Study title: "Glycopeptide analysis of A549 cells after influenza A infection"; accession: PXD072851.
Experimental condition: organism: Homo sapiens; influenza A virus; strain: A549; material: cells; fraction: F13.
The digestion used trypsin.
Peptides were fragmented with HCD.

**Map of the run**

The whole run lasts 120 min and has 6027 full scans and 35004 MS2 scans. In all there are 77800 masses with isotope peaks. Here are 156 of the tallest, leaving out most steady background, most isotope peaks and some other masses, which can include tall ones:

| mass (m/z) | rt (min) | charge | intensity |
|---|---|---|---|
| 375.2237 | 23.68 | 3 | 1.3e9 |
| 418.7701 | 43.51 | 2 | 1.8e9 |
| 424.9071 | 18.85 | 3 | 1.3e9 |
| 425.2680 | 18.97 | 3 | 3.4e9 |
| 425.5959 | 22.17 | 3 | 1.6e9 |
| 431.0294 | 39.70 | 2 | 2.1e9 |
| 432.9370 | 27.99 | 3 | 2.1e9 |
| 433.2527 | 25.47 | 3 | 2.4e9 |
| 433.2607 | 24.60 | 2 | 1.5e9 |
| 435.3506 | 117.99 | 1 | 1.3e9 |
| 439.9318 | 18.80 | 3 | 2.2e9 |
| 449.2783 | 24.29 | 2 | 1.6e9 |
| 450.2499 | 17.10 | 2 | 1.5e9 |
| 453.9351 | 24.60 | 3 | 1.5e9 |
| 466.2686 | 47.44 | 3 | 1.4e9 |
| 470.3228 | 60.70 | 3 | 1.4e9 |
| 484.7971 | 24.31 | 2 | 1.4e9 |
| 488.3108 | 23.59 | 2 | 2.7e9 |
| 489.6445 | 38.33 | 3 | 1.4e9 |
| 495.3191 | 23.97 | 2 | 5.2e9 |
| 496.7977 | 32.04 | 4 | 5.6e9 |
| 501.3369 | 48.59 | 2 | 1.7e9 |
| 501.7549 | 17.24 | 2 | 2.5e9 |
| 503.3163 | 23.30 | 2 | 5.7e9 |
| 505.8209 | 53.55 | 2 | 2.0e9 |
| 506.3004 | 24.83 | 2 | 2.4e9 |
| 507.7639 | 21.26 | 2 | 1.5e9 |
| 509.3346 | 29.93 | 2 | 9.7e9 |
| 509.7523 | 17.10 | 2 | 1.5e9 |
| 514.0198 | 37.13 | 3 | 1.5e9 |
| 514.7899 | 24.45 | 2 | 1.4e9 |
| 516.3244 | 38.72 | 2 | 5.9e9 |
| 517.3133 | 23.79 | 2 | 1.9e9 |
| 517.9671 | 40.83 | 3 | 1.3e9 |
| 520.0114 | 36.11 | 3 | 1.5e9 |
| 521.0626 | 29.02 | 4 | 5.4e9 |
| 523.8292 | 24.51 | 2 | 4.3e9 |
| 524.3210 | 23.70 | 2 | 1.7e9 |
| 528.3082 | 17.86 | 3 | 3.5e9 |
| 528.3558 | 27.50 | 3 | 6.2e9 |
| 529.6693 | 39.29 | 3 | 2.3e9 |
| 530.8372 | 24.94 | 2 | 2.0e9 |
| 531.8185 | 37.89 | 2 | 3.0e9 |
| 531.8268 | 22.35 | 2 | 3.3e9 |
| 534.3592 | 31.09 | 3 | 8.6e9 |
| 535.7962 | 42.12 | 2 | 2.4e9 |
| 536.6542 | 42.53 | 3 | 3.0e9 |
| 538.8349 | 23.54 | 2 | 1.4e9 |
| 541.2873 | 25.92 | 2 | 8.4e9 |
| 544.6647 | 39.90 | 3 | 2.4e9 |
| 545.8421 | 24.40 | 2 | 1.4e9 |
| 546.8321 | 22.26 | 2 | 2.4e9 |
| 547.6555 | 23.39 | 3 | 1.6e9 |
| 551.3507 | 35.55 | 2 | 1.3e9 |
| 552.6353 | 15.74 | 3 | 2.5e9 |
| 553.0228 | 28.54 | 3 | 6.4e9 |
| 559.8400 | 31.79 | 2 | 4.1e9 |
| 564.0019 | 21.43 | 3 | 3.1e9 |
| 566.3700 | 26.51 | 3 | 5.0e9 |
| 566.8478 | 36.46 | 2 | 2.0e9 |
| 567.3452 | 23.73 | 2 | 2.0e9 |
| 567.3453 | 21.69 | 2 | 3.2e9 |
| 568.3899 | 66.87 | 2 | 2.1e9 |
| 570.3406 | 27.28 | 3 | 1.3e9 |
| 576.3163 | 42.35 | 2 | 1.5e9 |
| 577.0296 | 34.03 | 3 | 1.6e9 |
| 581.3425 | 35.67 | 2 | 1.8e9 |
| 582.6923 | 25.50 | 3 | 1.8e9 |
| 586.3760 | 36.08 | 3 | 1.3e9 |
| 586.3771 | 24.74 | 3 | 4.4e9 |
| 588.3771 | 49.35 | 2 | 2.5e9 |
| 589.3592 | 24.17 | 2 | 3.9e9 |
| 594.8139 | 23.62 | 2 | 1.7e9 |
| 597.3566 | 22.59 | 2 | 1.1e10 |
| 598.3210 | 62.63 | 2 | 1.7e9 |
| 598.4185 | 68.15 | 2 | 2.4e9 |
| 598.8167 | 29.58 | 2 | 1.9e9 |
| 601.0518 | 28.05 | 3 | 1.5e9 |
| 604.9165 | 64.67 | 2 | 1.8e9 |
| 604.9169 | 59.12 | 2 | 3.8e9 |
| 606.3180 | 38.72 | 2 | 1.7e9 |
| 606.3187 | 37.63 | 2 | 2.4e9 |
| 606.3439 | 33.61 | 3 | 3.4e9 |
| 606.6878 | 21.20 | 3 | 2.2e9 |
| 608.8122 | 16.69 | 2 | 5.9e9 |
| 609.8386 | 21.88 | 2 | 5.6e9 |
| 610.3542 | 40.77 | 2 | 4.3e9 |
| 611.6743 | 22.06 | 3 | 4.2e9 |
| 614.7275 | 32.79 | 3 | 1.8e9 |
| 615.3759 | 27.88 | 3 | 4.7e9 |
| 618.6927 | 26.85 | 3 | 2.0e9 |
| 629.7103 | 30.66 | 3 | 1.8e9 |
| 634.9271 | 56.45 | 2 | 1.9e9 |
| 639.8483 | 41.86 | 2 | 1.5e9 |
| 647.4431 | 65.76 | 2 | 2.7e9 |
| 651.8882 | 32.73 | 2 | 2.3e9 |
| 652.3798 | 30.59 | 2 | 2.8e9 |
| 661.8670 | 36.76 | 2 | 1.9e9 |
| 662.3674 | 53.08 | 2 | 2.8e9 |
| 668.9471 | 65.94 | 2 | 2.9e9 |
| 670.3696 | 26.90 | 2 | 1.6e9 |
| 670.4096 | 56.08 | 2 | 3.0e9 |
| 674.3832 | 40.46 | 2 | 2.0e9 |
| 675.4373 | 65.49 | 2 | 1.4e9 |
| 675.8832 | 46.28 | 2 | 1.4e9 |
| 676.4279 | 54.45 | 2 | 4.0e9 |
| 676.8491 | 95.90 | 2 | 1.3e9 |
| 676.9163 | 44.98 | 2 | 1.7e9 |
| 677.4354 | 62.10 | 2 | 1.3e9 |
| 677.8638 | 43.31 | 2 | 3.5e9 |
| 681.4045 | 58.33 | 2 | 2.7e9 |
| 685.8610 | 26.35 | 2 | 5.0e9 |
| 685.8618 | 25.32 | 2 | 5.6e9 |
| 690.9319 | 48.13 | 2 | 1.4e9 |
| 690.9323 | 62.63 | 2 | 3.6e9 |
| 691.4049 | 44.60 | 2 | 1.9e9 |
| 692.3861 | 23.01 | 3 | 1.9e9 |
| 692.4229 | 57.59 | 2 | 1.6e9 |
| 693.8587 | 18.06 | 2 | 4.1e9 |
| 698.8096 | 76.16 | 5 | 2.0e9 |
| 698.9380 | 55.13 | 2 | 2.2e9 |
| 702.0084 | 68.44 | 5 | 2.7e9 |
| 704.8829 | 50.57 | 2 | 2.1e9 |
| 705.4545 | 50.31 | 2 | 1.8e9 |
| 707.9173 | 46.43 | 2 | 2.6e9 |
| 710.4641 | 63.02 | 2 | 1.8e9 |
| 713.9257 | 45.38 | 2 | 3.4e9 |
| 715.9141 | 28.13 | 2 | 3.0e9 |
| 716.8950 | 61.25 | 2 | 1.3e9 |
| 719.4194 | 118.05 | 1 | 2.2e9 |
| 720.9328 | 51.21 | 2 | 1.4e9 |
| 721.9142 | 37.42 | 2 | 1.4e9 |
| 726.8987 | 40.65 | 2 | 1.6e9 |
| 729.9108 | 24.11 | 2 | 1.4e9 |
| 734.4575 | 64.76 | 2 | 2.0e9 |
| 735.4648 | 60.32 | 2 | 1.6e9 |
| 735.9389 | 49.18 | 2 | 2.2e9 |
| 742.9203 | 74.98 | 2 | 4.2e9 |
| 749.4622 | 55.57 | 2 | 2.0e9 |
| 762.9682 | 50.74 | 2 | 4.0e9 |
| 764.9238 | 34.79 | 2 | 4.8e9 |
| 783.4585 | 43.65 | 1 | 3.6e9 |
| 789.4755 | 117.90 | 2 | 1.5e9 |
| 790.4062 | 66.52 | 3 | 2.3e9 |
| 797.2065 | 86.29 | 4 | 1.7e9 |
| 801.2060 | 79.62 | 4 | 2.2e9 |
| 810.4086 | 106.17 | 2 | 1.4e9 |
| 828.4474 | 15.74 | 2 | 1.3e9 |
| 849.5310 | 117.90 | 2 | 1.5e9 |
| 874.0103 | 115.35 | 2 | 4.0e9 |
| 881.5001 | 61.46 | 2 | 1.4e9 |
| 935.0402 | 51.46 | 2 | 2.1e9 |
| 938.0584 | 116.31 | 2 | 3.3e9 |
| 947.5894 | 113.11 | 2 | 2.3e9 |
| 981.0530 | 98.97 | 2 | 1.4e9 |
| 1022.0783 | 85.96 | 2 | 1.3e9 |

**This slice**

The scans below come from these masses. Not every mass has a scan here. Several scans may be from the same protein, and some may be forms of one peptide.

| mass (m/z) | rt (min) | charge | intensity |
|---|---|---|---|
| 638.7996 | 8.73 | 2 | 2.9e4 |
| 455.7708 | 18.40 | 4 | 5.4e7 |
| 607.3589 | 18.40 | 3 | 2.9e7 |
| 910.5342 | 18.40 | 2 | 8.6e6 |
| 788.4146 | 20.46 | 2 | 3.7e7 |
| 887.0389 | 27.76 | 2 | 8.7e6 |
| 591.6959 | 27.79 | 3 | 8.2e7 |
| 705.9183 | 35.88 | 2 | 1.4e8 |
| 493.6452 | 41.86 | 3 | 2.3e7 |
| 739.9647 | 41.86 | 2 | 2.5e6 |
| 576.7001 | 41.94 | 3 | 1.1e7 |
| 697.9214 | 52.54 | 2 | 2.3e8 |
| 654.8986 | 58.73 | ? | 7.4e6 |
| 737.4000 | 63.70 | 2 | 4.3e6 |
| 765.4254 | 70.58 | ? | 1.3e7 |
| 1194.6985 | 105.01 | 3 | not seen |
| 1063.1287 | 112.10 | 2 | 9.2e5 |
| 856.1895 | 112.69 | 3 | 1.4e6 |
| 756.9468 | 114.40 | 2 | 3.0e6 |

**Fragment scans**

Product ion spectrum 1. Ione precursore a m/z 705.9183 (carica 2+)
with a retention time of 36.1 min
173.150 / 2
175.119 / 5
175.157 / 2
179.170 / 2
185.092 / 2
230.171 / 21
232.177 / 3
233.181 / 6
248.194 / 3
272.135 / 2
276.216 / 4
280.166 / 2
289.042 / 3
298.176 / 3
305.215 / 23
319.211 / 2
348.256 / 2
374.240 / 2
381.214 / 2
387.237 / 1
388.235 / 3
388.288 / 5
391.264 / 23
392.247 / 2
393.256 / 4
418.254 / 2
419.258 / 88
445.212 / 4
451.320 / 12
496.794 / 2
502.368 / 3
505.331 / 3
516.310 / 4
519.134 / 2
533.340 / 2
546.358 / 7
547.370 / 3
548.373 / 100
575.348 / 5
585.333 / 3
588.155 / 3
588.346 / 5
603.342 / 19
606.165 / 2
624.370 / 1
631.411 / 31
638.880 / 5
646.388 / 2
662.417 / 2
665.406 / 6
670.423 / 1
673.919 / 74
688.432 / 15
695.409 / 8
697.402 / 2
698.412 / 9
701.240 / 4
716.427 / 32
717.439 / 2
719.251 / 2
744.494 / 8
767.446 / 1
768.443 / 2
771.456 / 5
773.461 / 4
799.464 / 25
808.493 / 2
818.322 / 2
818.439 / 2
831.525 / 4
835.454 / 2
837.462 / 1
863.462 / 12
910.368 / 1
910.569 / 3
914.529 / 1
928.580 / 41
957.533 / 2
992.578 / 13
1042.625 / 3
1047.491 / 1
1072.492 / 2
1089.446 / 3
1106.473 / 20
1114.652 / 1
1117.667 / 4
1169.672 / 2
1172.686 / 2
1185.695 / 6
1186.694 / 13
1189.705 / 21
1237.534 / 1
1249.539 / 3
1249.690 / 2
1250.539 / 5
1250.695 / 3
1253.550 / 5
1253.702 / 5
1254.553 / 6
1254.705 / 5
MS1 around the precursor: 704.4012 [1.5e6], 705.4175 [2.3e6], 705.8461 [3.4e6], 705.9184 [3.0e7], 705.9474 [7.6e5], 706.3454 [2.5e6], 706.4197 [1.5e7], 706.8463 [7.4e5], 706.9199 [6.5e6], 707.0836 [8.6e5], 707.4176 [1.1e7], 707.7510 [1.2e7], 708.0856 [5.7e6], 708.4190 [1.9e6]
Peak identities:
280.166 PSL-H2O internal
298.176 PSL internal
305.215 intact tag
391.264 a1
419.258 b1
445.212 PSLM[+15.9949] internal
451.320 y1
496.794 y6++
516.310 b2
548.373 y2
575.348 a3
585.333 b3-H2O
603.342 b3
631.411 y3-CH4SO
673.919 prec-CH4SO++
688.432 a4
695.409 y3
697.402 prec-NH3++
698.412 b4-H2O
716.427 b4
744.494 y4-CH4SO
799.464 b5-CH4SO
808.493 y4
831.525 y5-CH4SO
863.462 b5
928.580 y6-CH4SO
992.578 y6
Proposed sequence: [+304.2071]-NPSLM[+15.9949]PK[+304.2071]
Probability correct: 99%
Could also be: n/a
From: FACT complex subunit SPT16 (SUPT16H, Q9Y5B9)

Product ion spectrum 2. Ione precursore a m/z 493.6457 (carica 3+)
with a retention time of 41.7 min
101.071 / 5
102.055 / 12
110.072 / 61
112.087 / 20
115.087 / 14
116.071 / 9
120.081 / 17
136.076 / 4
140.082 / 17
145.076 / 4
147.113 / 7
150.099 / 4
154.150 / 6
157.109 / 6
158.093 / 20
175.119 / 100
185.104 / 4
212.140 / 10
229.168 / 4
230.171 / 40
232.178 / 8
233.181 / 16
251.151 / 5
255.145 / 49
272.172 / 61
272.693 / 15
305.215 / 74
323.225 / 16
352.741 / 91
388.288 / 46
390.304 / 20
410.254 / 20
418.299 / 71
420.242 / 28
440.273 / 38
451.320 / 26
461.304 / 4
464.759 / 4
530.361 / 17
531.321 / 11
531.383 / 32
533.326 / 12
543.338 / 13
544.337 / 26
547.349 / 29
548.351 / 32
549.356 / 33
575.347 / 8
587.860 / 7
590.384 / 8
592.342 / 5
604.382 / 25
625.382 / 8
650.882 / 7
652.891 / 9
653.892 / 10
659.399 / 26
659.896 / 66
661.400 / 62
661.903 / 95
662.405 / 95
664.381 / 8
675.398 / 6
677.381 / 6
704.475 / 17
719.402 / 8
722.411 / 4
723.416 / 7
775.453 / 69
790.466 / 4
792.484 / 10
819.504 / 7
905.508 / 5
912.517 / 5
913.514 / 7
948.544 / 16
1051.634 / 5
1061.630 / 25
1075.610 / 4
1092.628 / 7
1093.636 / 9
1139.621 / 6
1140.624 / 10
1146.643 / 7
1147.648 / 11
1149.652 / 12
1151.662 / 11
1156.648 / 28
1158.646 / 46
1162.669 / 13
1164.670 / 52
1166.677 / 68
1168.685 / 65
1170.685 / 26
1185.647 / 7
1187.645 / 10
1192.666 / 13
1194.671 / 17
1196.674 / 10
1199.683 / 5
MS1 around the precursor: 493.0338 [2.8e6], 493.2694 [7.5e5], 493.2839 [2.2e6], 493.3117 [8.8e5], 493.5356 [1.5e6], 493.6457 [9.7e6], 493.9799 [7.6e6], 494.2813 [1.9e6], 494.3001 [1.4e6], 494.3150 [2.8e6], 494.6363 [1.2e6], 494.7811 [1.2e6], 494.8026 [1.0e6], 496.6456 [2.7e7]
Peak identities:
102.055 imm. E
112.087 imm. R-NH3
157.109 y1-H2O
158.093 y1-NH3
175.119 y1
255.145 y2-NH3
272.172 y2
305.215 intact tag
352.741 y3++
390.304 a1
410.254 y4++
418.299 b1
531.321 y6++
531.383 b2
604.382 b5++
677.381 EDK[+304.2071] internal
704.475 y3
775.453 b4
790.466 IEDK[+304.2071] internal
819.504 y4
948.544 y5
1061.630 y6
Proposed sequence: [+304.2071]-LIEDK[+304.2071]PR
Probability correct: 99%
Could also be: n/a
From: Serine/arginine-rich splicing factor 6 (SRSF6, Q13247)

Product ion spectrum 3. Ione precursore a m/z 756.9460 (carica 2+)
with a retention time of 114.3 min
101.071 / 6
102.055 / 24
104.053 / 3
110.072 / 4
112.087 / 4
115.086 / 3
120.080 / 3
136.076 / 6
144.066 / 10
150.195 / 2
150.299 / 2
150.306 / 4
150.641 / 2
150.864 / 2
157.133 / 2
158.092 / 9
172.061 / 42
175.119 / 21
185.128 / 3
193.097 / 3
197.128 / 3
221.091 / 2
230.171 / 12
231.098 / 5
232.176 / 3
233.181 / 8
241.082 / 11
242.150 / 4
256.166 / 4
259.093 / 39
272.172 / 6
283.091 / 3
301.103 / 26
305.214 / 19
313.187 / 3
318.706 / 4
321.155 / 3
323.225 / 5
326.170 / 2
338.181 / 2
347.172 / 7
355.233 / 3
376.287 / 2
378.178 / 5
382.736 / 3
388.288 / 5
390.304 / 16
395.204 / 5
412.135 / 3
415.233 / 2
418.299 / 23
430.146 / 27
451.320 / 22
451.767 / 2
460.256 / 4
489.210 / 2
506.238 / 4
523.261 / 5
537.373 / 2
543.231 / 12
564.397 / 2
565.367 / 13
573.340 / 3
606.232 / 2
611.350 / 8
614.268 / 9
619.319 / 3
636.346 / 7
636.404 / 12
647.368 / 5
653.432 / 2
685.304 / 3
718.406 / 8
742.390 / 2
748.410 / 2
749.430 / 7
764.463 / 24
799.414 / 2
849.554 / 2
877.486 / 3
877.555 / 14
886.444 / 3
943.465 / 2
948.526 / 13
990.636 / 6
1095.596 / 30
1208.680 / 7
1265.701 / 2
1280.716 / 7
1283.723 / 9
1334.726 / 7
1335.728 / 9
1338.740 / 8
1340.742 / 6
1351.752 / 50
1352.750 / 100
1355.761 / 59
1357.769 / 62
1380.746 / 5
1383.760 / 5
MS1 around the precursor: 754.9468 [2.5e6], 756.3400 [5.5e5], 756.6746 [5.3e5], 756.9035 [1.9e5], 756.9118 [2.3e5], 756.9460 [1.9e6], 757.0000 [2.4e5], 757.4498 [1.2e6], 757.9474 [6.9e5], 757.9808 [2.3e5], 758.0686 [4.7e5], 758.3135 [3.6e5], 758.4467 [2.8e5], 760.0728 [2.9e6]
Peak identities:
101.071 imm. Q
112.087 imm. R-NH3
120.080 imm. F
136.076 imm. Y
158.092 y1-NH3
175.119 y1
305.214 intact tag
313.187 AQL internal
321.155 y2-NH3
338.181 y2
347.172 FAQ internal
355.233 QLL internal
378.178 y3-NH3
390.304 a1
395.204 y3
418.299 b1
460.256 FAQL internal
506.238 y4-NH3
523.261 y4
537.373 a2
565.367 b2
619.319 y5-NH3
636.346 y5
636.404 b3
749.430 y6
764.463 b4
849.554 a5
877.486 y7
877.555 b5
948.526 y8
990.636 b6
1095.596 y9
Proposed sequence: [+304.2071]-LFAQLLQGYR
Probability correct: 99%
Could also be: n/a
From: Myotubularin-related protein 5 (SBF1, O95248)

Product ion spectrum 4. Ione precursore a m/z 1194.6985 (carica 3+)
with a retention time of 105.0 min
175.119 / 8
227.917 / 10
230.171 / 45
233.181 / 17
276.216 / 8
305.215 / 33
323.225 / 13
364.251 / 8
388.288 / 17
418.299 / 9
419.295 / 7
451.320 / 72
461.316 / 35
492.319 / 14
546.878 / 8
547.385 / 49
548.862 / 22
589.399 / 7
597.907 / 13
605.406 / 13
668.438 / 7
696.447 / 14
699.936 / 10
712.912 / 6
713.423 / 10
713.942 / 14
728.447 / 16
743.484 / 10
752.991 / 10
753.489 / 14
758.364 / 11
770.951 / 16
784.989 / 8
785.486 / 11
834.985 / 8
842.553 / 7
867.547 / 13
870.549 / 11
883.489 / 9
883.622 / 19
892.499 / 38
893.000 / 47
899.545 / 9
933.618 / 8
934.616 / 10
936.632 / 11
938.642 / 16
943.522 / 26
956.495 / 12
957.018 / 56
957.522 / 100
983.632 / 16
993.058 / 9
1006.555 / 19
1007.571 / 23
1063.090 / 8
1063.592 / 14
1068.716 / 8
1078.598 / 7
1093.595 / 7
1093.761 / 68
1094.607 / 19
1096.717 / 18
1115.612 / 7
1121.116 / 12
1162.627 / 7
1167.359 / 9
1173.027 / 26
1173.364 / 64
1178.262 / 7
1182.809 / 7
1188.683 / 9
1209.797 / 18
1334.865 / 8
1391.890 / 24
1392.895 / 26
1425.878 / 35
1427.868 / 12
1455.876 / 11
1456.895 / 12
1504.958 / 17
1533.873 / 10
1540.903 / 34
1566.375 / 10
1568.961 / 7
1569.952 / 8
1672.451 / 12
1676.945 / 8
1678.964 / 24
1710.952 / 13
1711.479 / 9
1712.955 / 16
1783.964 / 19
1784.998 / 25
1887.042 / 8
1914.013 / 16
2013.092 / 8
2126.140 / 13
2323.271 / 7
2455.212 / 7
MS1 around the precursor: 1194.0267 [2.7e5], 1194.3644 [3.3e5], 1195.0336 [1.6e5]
Peak identities:
305.215 intact tag
451.320 y1
461.316 b1
492.319 b6++
547.385 y4++
548.862 b7++
589.399 y5-NH3++
597.907 y5++
605.406 b8++
696.447 y8-CH4SO++
699.936 y7++
728.447 y8++
752.991 y9-CH4SO++
753.489 y9-CH4SO++ 13C
770.951 b11++
784.989 y9++
785.486 y9++ 13C
834.985 b12++
842.553 a5
870.549 b5
883.489 b13-H2O++
883.622 y2
892.499 b13++
893.000 b13++ 13C
957.018 b14++
957.522 b14++ 13C
983.632 b6
1006.555 b15++
1063.090 b16++
1063.592 b16++ 13C
1068.716 a7
1093.761 y4
1096.717 b7
1209.797 b8
1334.865 y7-CH4SO
1391.890 y8-CH4SO
1392.895 y8-CH4SO 13C
1425.878 b10
1455.876 y8
1540.903 b11
1568.961 y9
1569.952 y9 13C
Proposed sequence: [+304.2071]-RPNVVLLLTDDQDEVLGGM[+15.9949]TPLK[+304.2071]K[+304.2071] with an M+2 precursor
Probability correct: 99%
Could also be: n/a
From: N-acetylglucosamine-6-sulfatase (GNS, P15586)

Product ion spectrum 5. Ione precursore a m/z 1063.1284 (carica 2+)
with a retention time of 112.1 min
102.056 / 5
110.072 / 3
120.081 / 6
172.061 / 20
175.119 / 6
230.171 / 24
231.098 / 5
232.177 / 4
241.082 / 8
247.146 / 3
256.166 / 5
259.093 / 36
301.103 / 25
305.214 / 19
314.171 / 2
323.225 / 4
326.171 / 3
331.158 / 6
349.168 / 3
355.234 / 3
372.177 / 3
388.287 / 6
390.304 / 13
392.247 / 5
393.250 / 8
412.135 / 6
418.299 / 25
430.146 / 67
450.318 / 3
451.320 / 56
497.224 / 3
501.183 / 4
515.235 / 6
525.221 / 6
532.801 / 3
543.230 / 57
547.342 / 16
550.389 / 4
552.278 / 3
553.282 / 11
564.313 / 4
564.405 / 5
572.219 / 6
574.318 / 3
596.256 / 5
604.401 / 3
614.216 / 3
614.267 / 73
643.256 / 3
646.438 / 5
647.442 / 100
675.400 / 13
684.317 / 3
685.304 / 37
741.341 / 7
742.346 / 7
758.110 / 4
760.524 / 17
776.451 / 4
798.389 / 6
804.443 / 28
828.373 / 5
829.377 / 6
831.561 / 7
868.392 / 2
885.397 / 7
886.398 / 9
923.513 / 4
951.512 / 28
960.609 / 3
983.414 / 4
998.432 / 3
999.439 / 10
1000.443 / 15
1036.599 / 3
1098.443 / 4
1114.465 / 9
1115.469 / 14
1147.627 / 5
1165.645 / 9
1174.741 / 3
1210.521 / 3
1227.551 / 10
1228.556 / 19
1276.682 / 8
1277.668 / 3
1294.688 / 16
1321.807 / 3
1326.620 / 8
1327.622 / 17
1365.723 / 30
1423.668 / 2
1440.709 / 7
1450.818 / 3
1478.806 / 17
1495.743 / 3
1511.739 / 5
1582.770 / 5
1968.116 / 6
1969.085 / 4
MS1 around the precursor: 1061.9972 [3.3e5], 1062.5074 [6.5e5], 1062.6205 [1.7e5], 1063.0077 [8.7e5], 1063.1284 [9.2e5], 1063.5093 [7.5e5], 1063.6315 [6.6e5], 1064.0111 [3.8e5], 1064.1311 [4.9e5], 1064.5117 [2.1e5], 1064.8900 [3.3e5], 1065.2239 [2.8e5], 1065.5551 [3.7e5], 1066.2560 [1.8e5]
Peak identities:
102.056 imm. E
120.081 imm. F
305.214 intact tag
314.171 EAL internal
390.304 a1
418.299 b1
451.320 y1
547.342 b2
550.389 y2
647.442 y3
675.400 b3
760.524 y4
776.451 a4
804.443 b4
831.561 y5
923.513 a5
951.512 b5
960.609 y6
1147.627 b7-H2O
1165.645 b7
1174.741 y8
1276.682 b8-H2O
1277.668 b8-NH3
1294.688 b8
1321.807 y9
1365.723 b9
1450.818 a10
1478.806 b10
Proposed sequence: [+304.2071]-IEQEFLTEALPVK[+304.2071]
Probability correct: 99%
Could also be: n/a
From: Ribonucleoside-diphosphate reductase subunit M2 (RRM2, P31350)

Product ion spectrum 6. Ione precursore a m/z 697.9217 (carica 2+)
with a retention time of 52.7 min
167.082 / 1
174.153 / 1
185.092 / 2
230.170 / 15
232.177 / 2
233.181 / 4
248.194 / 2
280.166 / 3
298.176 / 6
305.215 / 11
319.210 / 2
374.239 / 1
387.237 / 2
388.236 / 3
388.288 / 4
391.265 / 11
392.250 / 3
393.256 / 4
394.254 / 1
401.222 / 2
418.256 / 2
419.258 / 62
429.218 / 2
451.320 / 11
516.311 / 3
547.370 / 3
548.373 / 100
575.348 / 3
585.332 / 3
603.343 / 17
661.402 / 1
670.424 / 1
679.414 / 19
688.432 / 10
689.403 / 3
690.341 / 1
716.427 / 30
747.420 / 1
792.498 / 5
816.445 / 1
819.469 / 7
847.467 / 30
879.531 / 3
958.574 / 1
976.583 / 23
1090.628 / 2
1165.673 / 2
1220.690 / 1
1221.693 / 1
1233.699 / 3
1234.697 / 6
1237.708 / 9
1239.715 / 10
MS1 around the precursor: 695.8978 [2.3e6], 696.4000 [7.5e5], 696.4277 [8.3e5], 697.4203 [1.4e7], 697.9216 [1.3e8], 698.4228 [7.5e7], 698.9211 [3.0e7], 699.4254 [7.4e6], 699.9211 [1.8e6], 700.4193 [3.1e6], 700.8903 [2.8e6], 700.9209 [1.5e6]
Against scan 1, this peptide measures about 15.99 Da lighter. The peaks in common include that scan's b1, b2, b3, b4, y1 and y2. Moved by the same mass: scan 1's b5 to 847.467, y3 to 679.414, y4 to 792.498, y6 to 976.583.
Peak identities:
167.082 PS-H2O internal
185.092 PS internal
280.166 PSL-H2O internal
298.176 PSL internal
305.215 intact tag
388.236 y4-NH3++
391.265 a1
419.258 b1
429.218 PSLM internal
451.320 y1
516.311 b2
548.373 y2
575.348 a3
585.332 b3-H2O
603.343 b3
661.402 y3-H2O
679.414 y3
688.432 a4
689.403 prec-NH3++
716.427 b4
792.498 y4
819.469 a5
847.467 b5
879.531 y5
958.574 y6-H2O
976.583 y6
Proposed sequence: [+304.2071]-NPSLMPK[+304.2071]
Probability correct: 99%
Could also be: n/a
From: FACT complex subunit SPT16 (SUPT16H, Q9Y5B9)

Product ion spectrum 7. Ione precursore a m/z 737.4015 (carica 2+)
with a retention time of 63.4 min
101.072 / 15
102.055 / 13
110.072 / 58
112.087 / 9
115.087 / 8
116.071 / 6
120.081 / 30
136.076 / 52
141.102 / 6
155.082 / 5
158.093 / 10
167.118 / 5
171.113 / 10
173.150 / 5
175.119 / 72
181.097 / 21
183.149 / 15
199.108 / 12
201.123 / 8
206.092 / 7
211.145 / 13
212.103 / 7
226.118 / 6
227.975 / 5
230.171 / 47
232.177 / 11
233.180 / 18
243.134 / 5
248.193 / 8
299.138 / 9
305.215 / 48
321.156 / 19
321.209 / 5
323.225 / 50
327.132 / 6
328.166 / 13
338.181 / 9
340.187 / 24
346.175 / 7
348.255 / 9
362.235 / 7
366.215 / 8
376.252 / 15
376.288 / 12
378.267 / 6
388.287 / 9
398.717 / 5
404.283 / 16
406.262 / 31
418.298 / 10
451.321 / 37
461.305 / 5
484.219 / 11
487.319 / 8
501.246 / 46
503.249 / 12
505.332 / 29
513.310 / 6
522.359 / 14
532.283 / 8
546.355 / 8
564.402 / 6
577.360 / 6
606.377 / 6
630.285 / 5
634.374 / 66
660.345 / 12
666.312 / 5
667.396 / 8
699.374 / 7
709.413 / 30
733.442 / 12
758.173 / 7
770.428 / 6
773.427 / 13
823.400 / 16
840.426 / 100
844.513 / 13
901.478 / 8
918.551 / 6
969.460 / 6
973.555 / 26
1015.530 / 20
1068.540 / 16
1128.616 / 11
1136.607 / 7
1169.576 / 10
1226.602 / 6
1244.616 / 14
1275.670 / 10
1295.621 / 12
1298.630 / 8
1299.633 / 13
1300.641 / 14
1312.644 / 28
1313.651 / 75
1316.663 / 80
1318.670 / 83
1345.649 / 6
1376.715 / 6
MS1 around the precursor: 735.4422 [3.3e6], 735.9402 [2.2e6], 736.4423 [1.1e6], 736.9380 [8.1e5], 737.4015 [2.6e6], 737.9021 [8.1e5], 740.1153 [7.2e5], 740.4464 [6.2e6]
Peak identities:
102.055 imm. E
112.087 imm. R-NH3
136.076 imm. Y
158.093 y1-NH3
175.119 y1
305.215 intact tag
321.156 y2-NH3
338.181 y2
340.187 EPL internal
378.267 a1
406.262 b1
484.219 y3-NH3
487.319 b2-H2O
501.246 y3
503.249 PLEY internal
505.332 b2
606.377 a3
630.285 y4
634.374 b3
666.312 PLEYY internal
823.400 y6-NH3
840.426 y6
844.513 b5
969.460 y7
973.555 b6
1068.540 y8
Proposed sequence: [+304.2071]-TVEPLEYYR
Probability correct: 99%
Could also be: n/a
From: Exosome complex component RRP43 (EXOSC8, Q96B26)

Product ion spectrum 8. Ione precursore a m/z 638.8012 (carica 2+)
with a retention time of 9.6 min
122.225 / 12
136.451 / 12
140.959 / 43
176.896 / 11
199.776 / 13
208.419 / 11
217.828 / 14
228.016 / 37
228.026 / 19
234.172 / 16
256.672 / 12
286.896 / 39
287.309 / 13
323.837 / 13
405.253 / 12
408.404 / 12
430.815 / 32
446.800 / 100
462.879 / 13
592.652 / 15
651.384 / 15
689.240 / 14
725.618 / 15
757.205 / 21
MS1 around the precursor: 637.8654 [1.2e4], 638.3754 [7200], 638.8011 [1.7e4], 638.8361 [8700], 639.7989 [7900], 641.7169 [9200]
Peak identities: no assignments
Proposed sequence: unidentified

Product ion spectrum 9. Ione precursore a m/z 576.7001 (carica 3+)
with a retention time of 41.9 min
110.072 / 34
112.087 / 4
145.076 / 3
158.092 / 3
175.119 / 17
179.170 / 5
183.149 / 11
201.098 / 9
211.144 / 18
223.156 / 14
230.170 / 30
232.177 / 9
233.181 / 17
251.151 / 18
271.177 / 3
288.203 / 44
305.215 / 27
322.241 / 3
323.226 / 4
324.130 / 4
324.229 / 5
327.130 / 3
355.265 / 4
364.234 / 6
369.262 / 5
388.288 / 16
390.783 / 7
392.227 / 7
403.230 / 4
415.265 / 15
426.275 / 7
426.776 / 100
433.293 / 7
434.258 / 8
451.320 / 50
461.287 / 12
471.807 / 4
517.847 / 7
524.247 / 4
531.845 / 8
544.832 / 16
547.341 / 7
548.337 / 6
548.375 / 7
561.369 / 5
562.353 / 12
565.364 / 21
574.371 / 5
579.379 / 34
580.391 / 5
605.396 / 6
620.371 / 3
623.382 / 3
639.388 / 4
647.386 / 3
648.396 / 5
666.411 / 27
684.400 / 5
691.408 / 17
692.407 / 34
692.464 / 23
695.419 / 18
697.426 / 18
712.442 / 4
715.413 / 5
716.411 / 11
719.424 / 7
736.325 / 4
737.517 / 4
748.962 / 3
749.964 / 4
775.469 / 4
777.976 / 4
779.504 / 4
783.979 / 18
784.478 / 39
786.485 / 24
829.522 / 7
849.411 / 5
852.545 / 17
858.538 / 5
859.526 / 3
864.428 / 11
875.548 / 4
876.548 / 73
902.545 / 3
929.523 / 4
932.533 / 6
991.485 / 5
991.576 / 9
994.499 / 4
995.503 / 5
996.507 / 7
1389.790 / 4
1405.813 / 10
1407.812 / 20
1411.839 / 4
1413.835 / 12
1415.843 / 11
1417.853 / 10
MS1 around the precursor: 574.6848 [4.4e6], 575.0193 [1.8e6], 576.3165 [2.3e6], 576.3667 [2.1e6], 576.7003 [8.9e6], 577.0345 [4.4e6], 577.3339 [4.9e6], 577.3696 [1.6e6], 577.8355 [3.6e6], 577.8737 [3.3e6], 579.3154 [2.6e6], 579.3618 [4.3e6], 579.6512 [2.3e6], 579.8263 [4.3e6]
Peak identities:
305.215 intact tag
369.262 b1++
426.776 b2++
451.320 y1
531.845 b4++
548.337 y2-NH3
565.364 y2
639.388 b6++
648.396 y3-H2O
666.411 y3
737.517 b1
852.545 b2
858.538 y5-H2O
859.526 y5-NH3
876.548 y5
991.576 y6
Proposed sequence: [+304.2071]-K[+304.2071]DPLTNK[+304.2071]
Probability correct: 99%
Could also be: n/a
From: SH3 domain-containing kinase-binding protein 1 (SH3KBP1, Q96B97)

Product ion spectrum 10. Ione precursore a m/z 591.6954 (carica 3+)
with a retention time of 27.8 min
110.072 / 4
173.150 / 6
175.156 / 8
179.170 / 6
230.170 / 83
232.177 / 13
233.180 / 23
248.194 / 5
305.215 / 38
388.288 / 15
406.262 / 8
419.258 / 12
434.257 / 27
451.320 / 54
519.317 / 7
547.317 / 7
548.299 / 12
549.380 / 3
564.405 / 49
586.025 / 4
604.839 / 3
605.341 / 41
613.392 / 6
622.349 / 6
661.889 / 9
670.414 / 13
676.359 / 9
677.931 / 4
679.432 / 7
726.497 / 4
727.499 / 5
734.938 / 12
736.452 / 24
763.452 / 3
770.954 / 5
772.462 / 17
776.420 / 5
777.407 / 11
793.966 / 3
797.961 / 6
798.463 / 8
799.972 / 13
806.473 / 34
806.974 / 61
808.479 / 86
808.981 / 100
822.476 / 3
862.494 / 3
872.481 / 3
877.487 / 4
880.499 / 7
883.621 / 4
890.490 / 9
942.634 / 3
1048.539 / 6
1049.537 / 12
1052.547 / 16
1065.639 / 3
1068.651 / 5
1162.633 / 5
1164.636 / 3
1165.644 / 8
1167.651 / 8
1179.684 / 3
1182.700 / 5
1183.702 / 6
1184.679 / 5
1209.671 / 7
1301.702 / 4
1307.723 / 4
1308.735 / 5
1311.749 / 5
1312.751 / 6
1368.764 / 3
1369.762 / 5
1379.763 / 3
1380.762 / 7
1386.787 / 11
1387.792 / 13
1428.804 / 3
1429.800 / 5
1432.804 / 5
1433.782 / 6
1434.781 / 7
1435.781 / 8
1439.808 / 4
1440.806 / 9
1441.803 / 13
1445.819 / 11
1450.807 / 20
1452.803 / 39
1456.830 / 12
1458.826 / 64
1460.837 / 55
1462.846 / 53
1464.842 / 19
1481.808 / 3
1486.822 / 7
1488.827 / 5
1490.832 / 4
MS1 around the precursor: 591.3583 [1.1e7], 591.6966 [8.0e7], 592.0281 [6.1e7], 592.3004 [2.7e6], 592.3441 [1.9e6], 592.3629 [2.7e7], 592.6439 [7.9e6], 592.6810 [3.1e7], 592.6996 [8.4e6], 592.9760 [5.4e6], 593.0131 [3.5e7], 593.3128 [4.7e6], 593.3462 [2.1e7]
Peak identities:
305.215 intact tag
406.262 a1
434.257 b1
451.320 y1
519.317 b4++
548.299 b2
564.405 y2
586.025 prec-NH3+++
605.341 b6++
613.392 y6++
661.889 b7++
670.414 y7++
679.432 y3
736.452 y4
1209.671 b6
Proposed sequence: [+304.2071]-ENGK[+304.2071]GDIK[+304.2071]
Probability correct: 99%
Could also be: n/a
From: Serine/arginine-rich splicing factor 6 (SRSF6, Q13247)

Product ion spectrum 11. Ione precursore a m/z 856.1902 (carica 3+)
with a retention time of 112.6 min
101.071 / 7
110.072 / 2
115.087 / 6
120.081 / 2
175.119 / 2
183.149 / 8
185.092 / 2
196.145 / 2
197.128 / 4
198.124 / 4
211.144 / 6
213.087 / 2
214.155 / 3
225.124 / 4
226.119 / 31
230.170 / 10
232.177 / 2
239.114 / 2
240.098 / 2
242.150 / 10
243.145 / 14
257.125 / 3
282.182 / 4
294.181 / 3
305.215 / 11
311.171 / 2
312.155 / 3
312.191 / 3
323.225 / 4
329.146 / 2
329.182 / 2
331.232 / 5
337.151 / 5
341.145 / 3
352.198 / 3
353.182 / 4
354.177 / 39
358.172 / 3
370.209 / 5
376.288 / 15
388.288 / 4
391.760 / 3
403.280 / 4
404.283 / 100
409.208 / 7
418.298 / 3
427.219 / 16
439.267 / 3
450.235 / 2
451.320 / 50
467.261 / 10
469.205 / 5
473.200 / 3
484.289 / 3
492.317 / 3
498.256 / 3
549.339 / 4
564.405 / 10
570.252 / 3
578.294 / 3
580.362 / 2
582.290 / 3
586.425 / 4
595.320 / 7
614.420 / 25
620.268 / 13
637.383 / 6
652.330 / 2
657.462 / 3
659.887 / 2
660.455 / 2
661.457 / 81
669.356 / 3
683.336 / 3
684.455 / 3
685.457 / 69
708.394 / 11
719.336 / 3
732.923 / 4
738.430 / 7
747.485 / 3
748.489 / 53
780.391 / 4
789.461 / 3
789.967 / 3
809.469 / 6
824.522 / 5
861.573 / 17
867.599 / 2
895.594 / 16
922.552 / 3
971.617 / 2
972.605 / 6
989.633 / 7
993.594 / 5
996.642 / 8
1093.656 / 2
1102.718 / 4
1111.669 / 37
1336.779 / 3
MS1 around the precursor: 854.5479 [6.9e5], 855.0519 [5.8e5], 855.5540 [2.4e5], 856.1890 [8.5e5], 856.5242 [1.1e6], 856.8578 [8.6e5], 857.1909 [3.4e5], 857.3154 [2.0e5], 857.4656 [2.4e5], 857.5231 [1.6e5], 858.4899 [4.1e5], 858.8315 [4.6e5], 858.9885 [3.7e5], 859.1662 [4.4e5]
Peak identities:
101.071 imm. Q
183.149 PL-CO internal
185.092 SP internal
198.124 PQ-CO internal
211.144 PL internal
213.087 DP internal
214.155 QL-CO internal
226.119 PQ internal
242.150 QL internal
257.125 QQ internal
282.182 PLA internal
294.181 PIT-H2O internal
305.215 intact tag
311.171 QLS-H2O internal
312.191 PIT internal
329.182 QLS internal
331.232 y3++
341.145 DPQ internal
354.177 PQQ internal
370.209 QQL internal
376.288 a1
404.283 b1
427.219 PITD internal
451.320 y1
467.261 PQQL internal
469.205 DPQQ internal
492.317 PLAPI internal
564.405 y2
586.425 a3
595.320 PQQLQ internal
614.420 b3
652.330 PITDPQ internal
657.462 a4
661.457 y3
685.457 b4
748.489 y4
861.573 y5
867.599 a6
895.594 b6
971.617 y6-H2O
972.605 y6-NH3
989.633 y6
996.642 b7
1093.656 b8-H2O
1102.718 y7
1111.669 b8
1336.779 b10
Proposed sequence: [+304.2071]-VPLAPITDPQQLQLSPLK[+304.2071]
Probability correct: 99%
Could also be: n/a
From: Ribonucleoside-diphosphate reductase subunit M2 (RRM2, P31350)

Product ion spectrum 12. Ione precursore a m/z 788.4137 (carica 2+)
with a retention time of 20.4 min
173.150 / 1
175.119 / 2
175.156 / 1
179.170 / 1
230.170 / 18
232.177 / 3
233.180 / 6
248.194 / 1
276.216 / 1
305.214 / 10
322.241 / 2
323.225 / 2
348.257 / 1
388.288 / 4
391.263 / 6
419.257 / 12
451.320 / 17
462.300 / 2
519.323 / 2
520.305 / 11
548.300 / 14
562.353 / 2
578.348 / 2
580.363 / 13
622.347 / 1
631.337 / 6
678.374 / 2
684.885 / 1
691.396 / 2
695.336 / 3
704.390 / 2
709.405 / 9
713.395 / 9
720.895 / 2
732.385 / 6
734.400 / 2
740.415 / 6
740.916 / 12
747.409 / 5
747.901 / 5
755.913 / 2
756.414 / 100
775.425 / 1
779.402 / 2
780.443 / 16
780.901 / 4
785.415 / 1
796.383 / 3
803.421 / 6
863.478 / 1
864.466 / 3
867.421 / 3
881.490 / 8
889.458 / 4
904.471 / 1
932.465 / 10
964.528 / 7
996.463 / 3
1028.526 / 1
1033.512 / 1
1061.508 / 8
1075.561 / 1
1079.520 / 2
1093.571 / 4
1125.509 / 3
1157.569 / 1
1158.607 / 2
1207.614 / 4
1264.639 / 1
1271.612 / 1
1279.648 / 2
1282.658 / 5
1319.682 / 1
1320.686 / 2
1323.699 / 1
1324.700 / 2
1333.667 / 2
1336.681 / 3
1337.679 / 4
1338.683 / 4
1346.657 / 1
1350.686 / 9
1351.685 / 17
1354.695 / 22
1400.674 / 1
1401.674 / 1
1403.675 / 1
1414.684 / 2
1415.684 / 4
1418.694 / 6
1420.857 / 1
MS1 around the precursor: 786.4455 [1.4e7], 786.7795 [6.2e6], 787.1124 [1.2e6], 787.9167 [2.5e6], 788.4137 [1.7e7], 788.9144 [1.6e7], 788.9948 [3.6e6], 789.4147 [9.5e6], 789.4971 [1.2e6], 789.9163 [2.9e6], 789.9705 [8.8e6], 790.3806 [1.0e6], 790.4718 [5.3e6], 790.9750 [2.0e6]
Peak identities:
305.214 intact tag
391.263 a1
419.257 b1
451.320 y1
520.305 a2
548.300 b2
562.353 y2-H2O
580.363 y2
631.337 b3-CH4SO
691.396 y3-H2O
695.336 b3
709.405 y3
732.385 b4-CH4SO
756.414 prec-CH4SO++
779.402 prec-H2O++
780.443 y4
796.383 b4
803.421 b5-CH4SO
863.478 y5-H2O
864.466 y5-NH3
867.421 b5
881.490 y5
932.465 b6-CH4SO
964.528 y6-CH4SO
996.463 b6
1028.526 y6
1061.508 b7-CH4SO
1093.571 y7-CH4SO
1125.509 b7
1157.569 y7
Proposed sequence: [+304.2071]-NEM[+15.9949]TAEEK[+304.2071]
Probability correct: 99%
Could also be: n/a
From: FACT complex subunit SPT16 (SUPT16H, Q9Y5B9)

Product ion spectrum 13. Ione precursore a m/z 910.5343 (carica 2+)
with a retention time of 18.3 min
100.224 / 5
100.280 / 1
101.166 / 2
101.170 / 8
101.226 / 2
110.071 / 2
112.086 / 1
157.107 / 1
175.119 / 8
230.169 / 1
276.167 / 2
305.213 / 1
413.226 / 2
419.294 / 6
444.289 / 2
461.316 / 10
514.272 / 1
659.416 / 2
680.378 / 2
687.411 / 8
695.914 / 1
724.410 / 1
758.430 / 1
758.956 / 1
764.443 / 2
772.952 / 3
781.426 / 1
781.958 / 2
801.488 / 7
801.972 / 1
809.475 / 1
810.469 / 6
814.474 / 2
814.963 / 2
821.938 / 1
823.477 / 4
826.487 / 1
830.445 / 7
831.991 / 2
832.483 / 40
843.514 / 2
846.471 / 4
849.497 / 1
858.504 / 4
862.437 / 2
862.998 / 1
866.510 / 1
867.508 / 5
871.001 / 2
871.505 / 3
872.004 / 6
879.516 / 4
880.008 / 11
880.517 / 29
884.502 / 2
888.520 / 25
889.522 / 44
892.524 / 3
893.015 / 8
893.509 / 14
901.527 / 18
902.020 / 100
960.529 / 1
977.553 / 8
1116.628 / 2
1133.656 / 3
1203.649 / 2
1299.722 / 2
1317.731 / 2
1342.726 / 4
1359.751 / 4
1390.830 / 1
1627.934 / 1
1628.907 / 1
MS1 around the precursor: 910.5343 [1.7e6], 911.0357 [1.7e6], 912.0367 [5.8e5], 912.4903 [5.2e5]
Peak identities:
110.071 imm. H
112.086 imm. R-NH3
157.107 y1-H2O
175.119 y1
276.167 y2
305.213 intact tag
413.226 y3
461.316 b1
514.272 y4
659.416 a3
680.378 y12++
687.411 b3
695.914 b10-NH3++
724.410 y6
764.443 b11-NH3++
772.952 b11++
781.426 y7
814.474 b12-H2O++
814.963 b12-NH3++
823.477 b12++
826.487 b4-NH3
843.514 b4
901.527 prec-H2O++
902.020 prec-NH3++
960.529 y9-NH3
977.553 y9
1116.628 y10-NH3
1133.656 y10
1342.726 y12-NH3
1359.751 y12
1627.934 b12-H2O
1628.907 b12-NH3
Proposed sequence: [+304.2071]-RPERPVGPLTHTR
Probability correct: 99%
Could also be: n/a
From: SH3 domain-containing kinase-binding protein 1 (SH3KBP1, Q96B97)

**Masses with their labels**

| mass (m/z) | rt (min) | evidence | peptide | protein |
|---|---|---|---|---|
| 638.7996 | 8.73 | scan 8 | not assigned | - |
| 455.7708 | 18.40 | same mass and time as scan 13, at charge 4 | [+304.2071]-RPERPVGPLTHTR | SH3KBP1 |
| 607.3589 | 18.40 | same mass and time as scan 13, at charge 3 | [+304.2071]-RPERPVGPLTHTR | SH3KBP1 |
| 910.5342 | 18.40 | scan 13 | [+304.2071]-RPERPVGPLTHTR | SH3KBP1 |
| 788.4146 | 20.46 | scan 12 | [+304.2071]-NEM[+15.9949]TAEEK[+304.2071] | SUPT16H |
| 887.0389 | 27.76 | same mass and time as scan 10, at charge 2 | [+304.2071]-ENGK[+304.2071]GDIK[+304.2071] | SRSF6 |
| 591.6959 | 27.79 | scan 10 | [+304.2071]-ENGK[+304.2071]GDIK[+304.2071] | SRSF6 |
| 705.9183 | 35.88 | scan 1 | [+304.2071]-NPSLM[+15.9949]PK[+304.2071] | SUPT16H |
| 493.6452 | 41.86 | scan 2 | [+304.2071]-LIEDK[+304.2071]PR | SRSF6 |
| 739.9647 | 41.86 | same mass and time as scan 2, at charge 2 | [+304.2071]-LIEDK[+304.2071]PR | SRSF6 |
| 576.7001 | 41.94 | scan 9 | [+304.2071]-K[+304.2071]DPLTNK[+304.2071] | SH3KBP1 |
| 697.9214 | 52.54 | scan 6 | [+304.2071]-NPSLMPK[+304.2071] | SUPT16H |
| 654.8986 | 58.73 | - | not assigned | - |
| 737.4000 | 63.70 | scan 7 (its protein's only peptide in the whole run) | [+304.2071]-TVEPLEYYR | EXOSC8 (rests on one peptide) |
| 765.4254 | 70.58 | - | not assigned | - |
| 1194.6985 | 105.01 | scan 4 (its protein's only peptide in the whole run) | [+304.2071]-RPNVVLLLTDDQDEVLGGM[+15.9949]TPLK[+304.2071]K[+304.2071] with an M+2 precursor | GNS (rests on one peptide) |
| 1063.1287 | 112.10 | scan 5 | [+304.2071]-IEQEFLTEALPVK[+304.2071] | RRM2 |
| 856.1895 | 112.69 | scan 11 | [+304.2071]-VPLAPITDPQQLQLSPLK[+304.2071] | RRM2 |
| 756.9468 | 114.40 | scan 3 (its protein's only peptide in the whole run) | [+304.2071]-LFAQLLQGYR | SBF1 (rests on one peptide) |

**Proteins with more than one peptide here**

- Scans 1, 6 and 12: 2 peptides of FACT complex subunit SPT16 (SUPT16H, Q9Y5B9). These scans cover residues 466-473 and 514-520 of its 1047 residues.
- Scans 2 and 10: 2 peptides of Serine/arginine-rich splicing factor 6 (SRSF6, Q13247). These scans cover residues 178-184 and 283-290 of its 344 residues.
- Scans 5 and 11: 2 peptides of Ribonucleoside-diphosphate reductase subunit M2 (RRM2, P31350). These scans cover residues 6-23 and 299-311 of its 389 residues.
- Scans 9 and 13: 2 peptides of SH3 domain-containing kinase-binding protein 1 (SH3KBP1, Q96B97). These scans cover residues 62-68 and 421-433 of its 665 residues.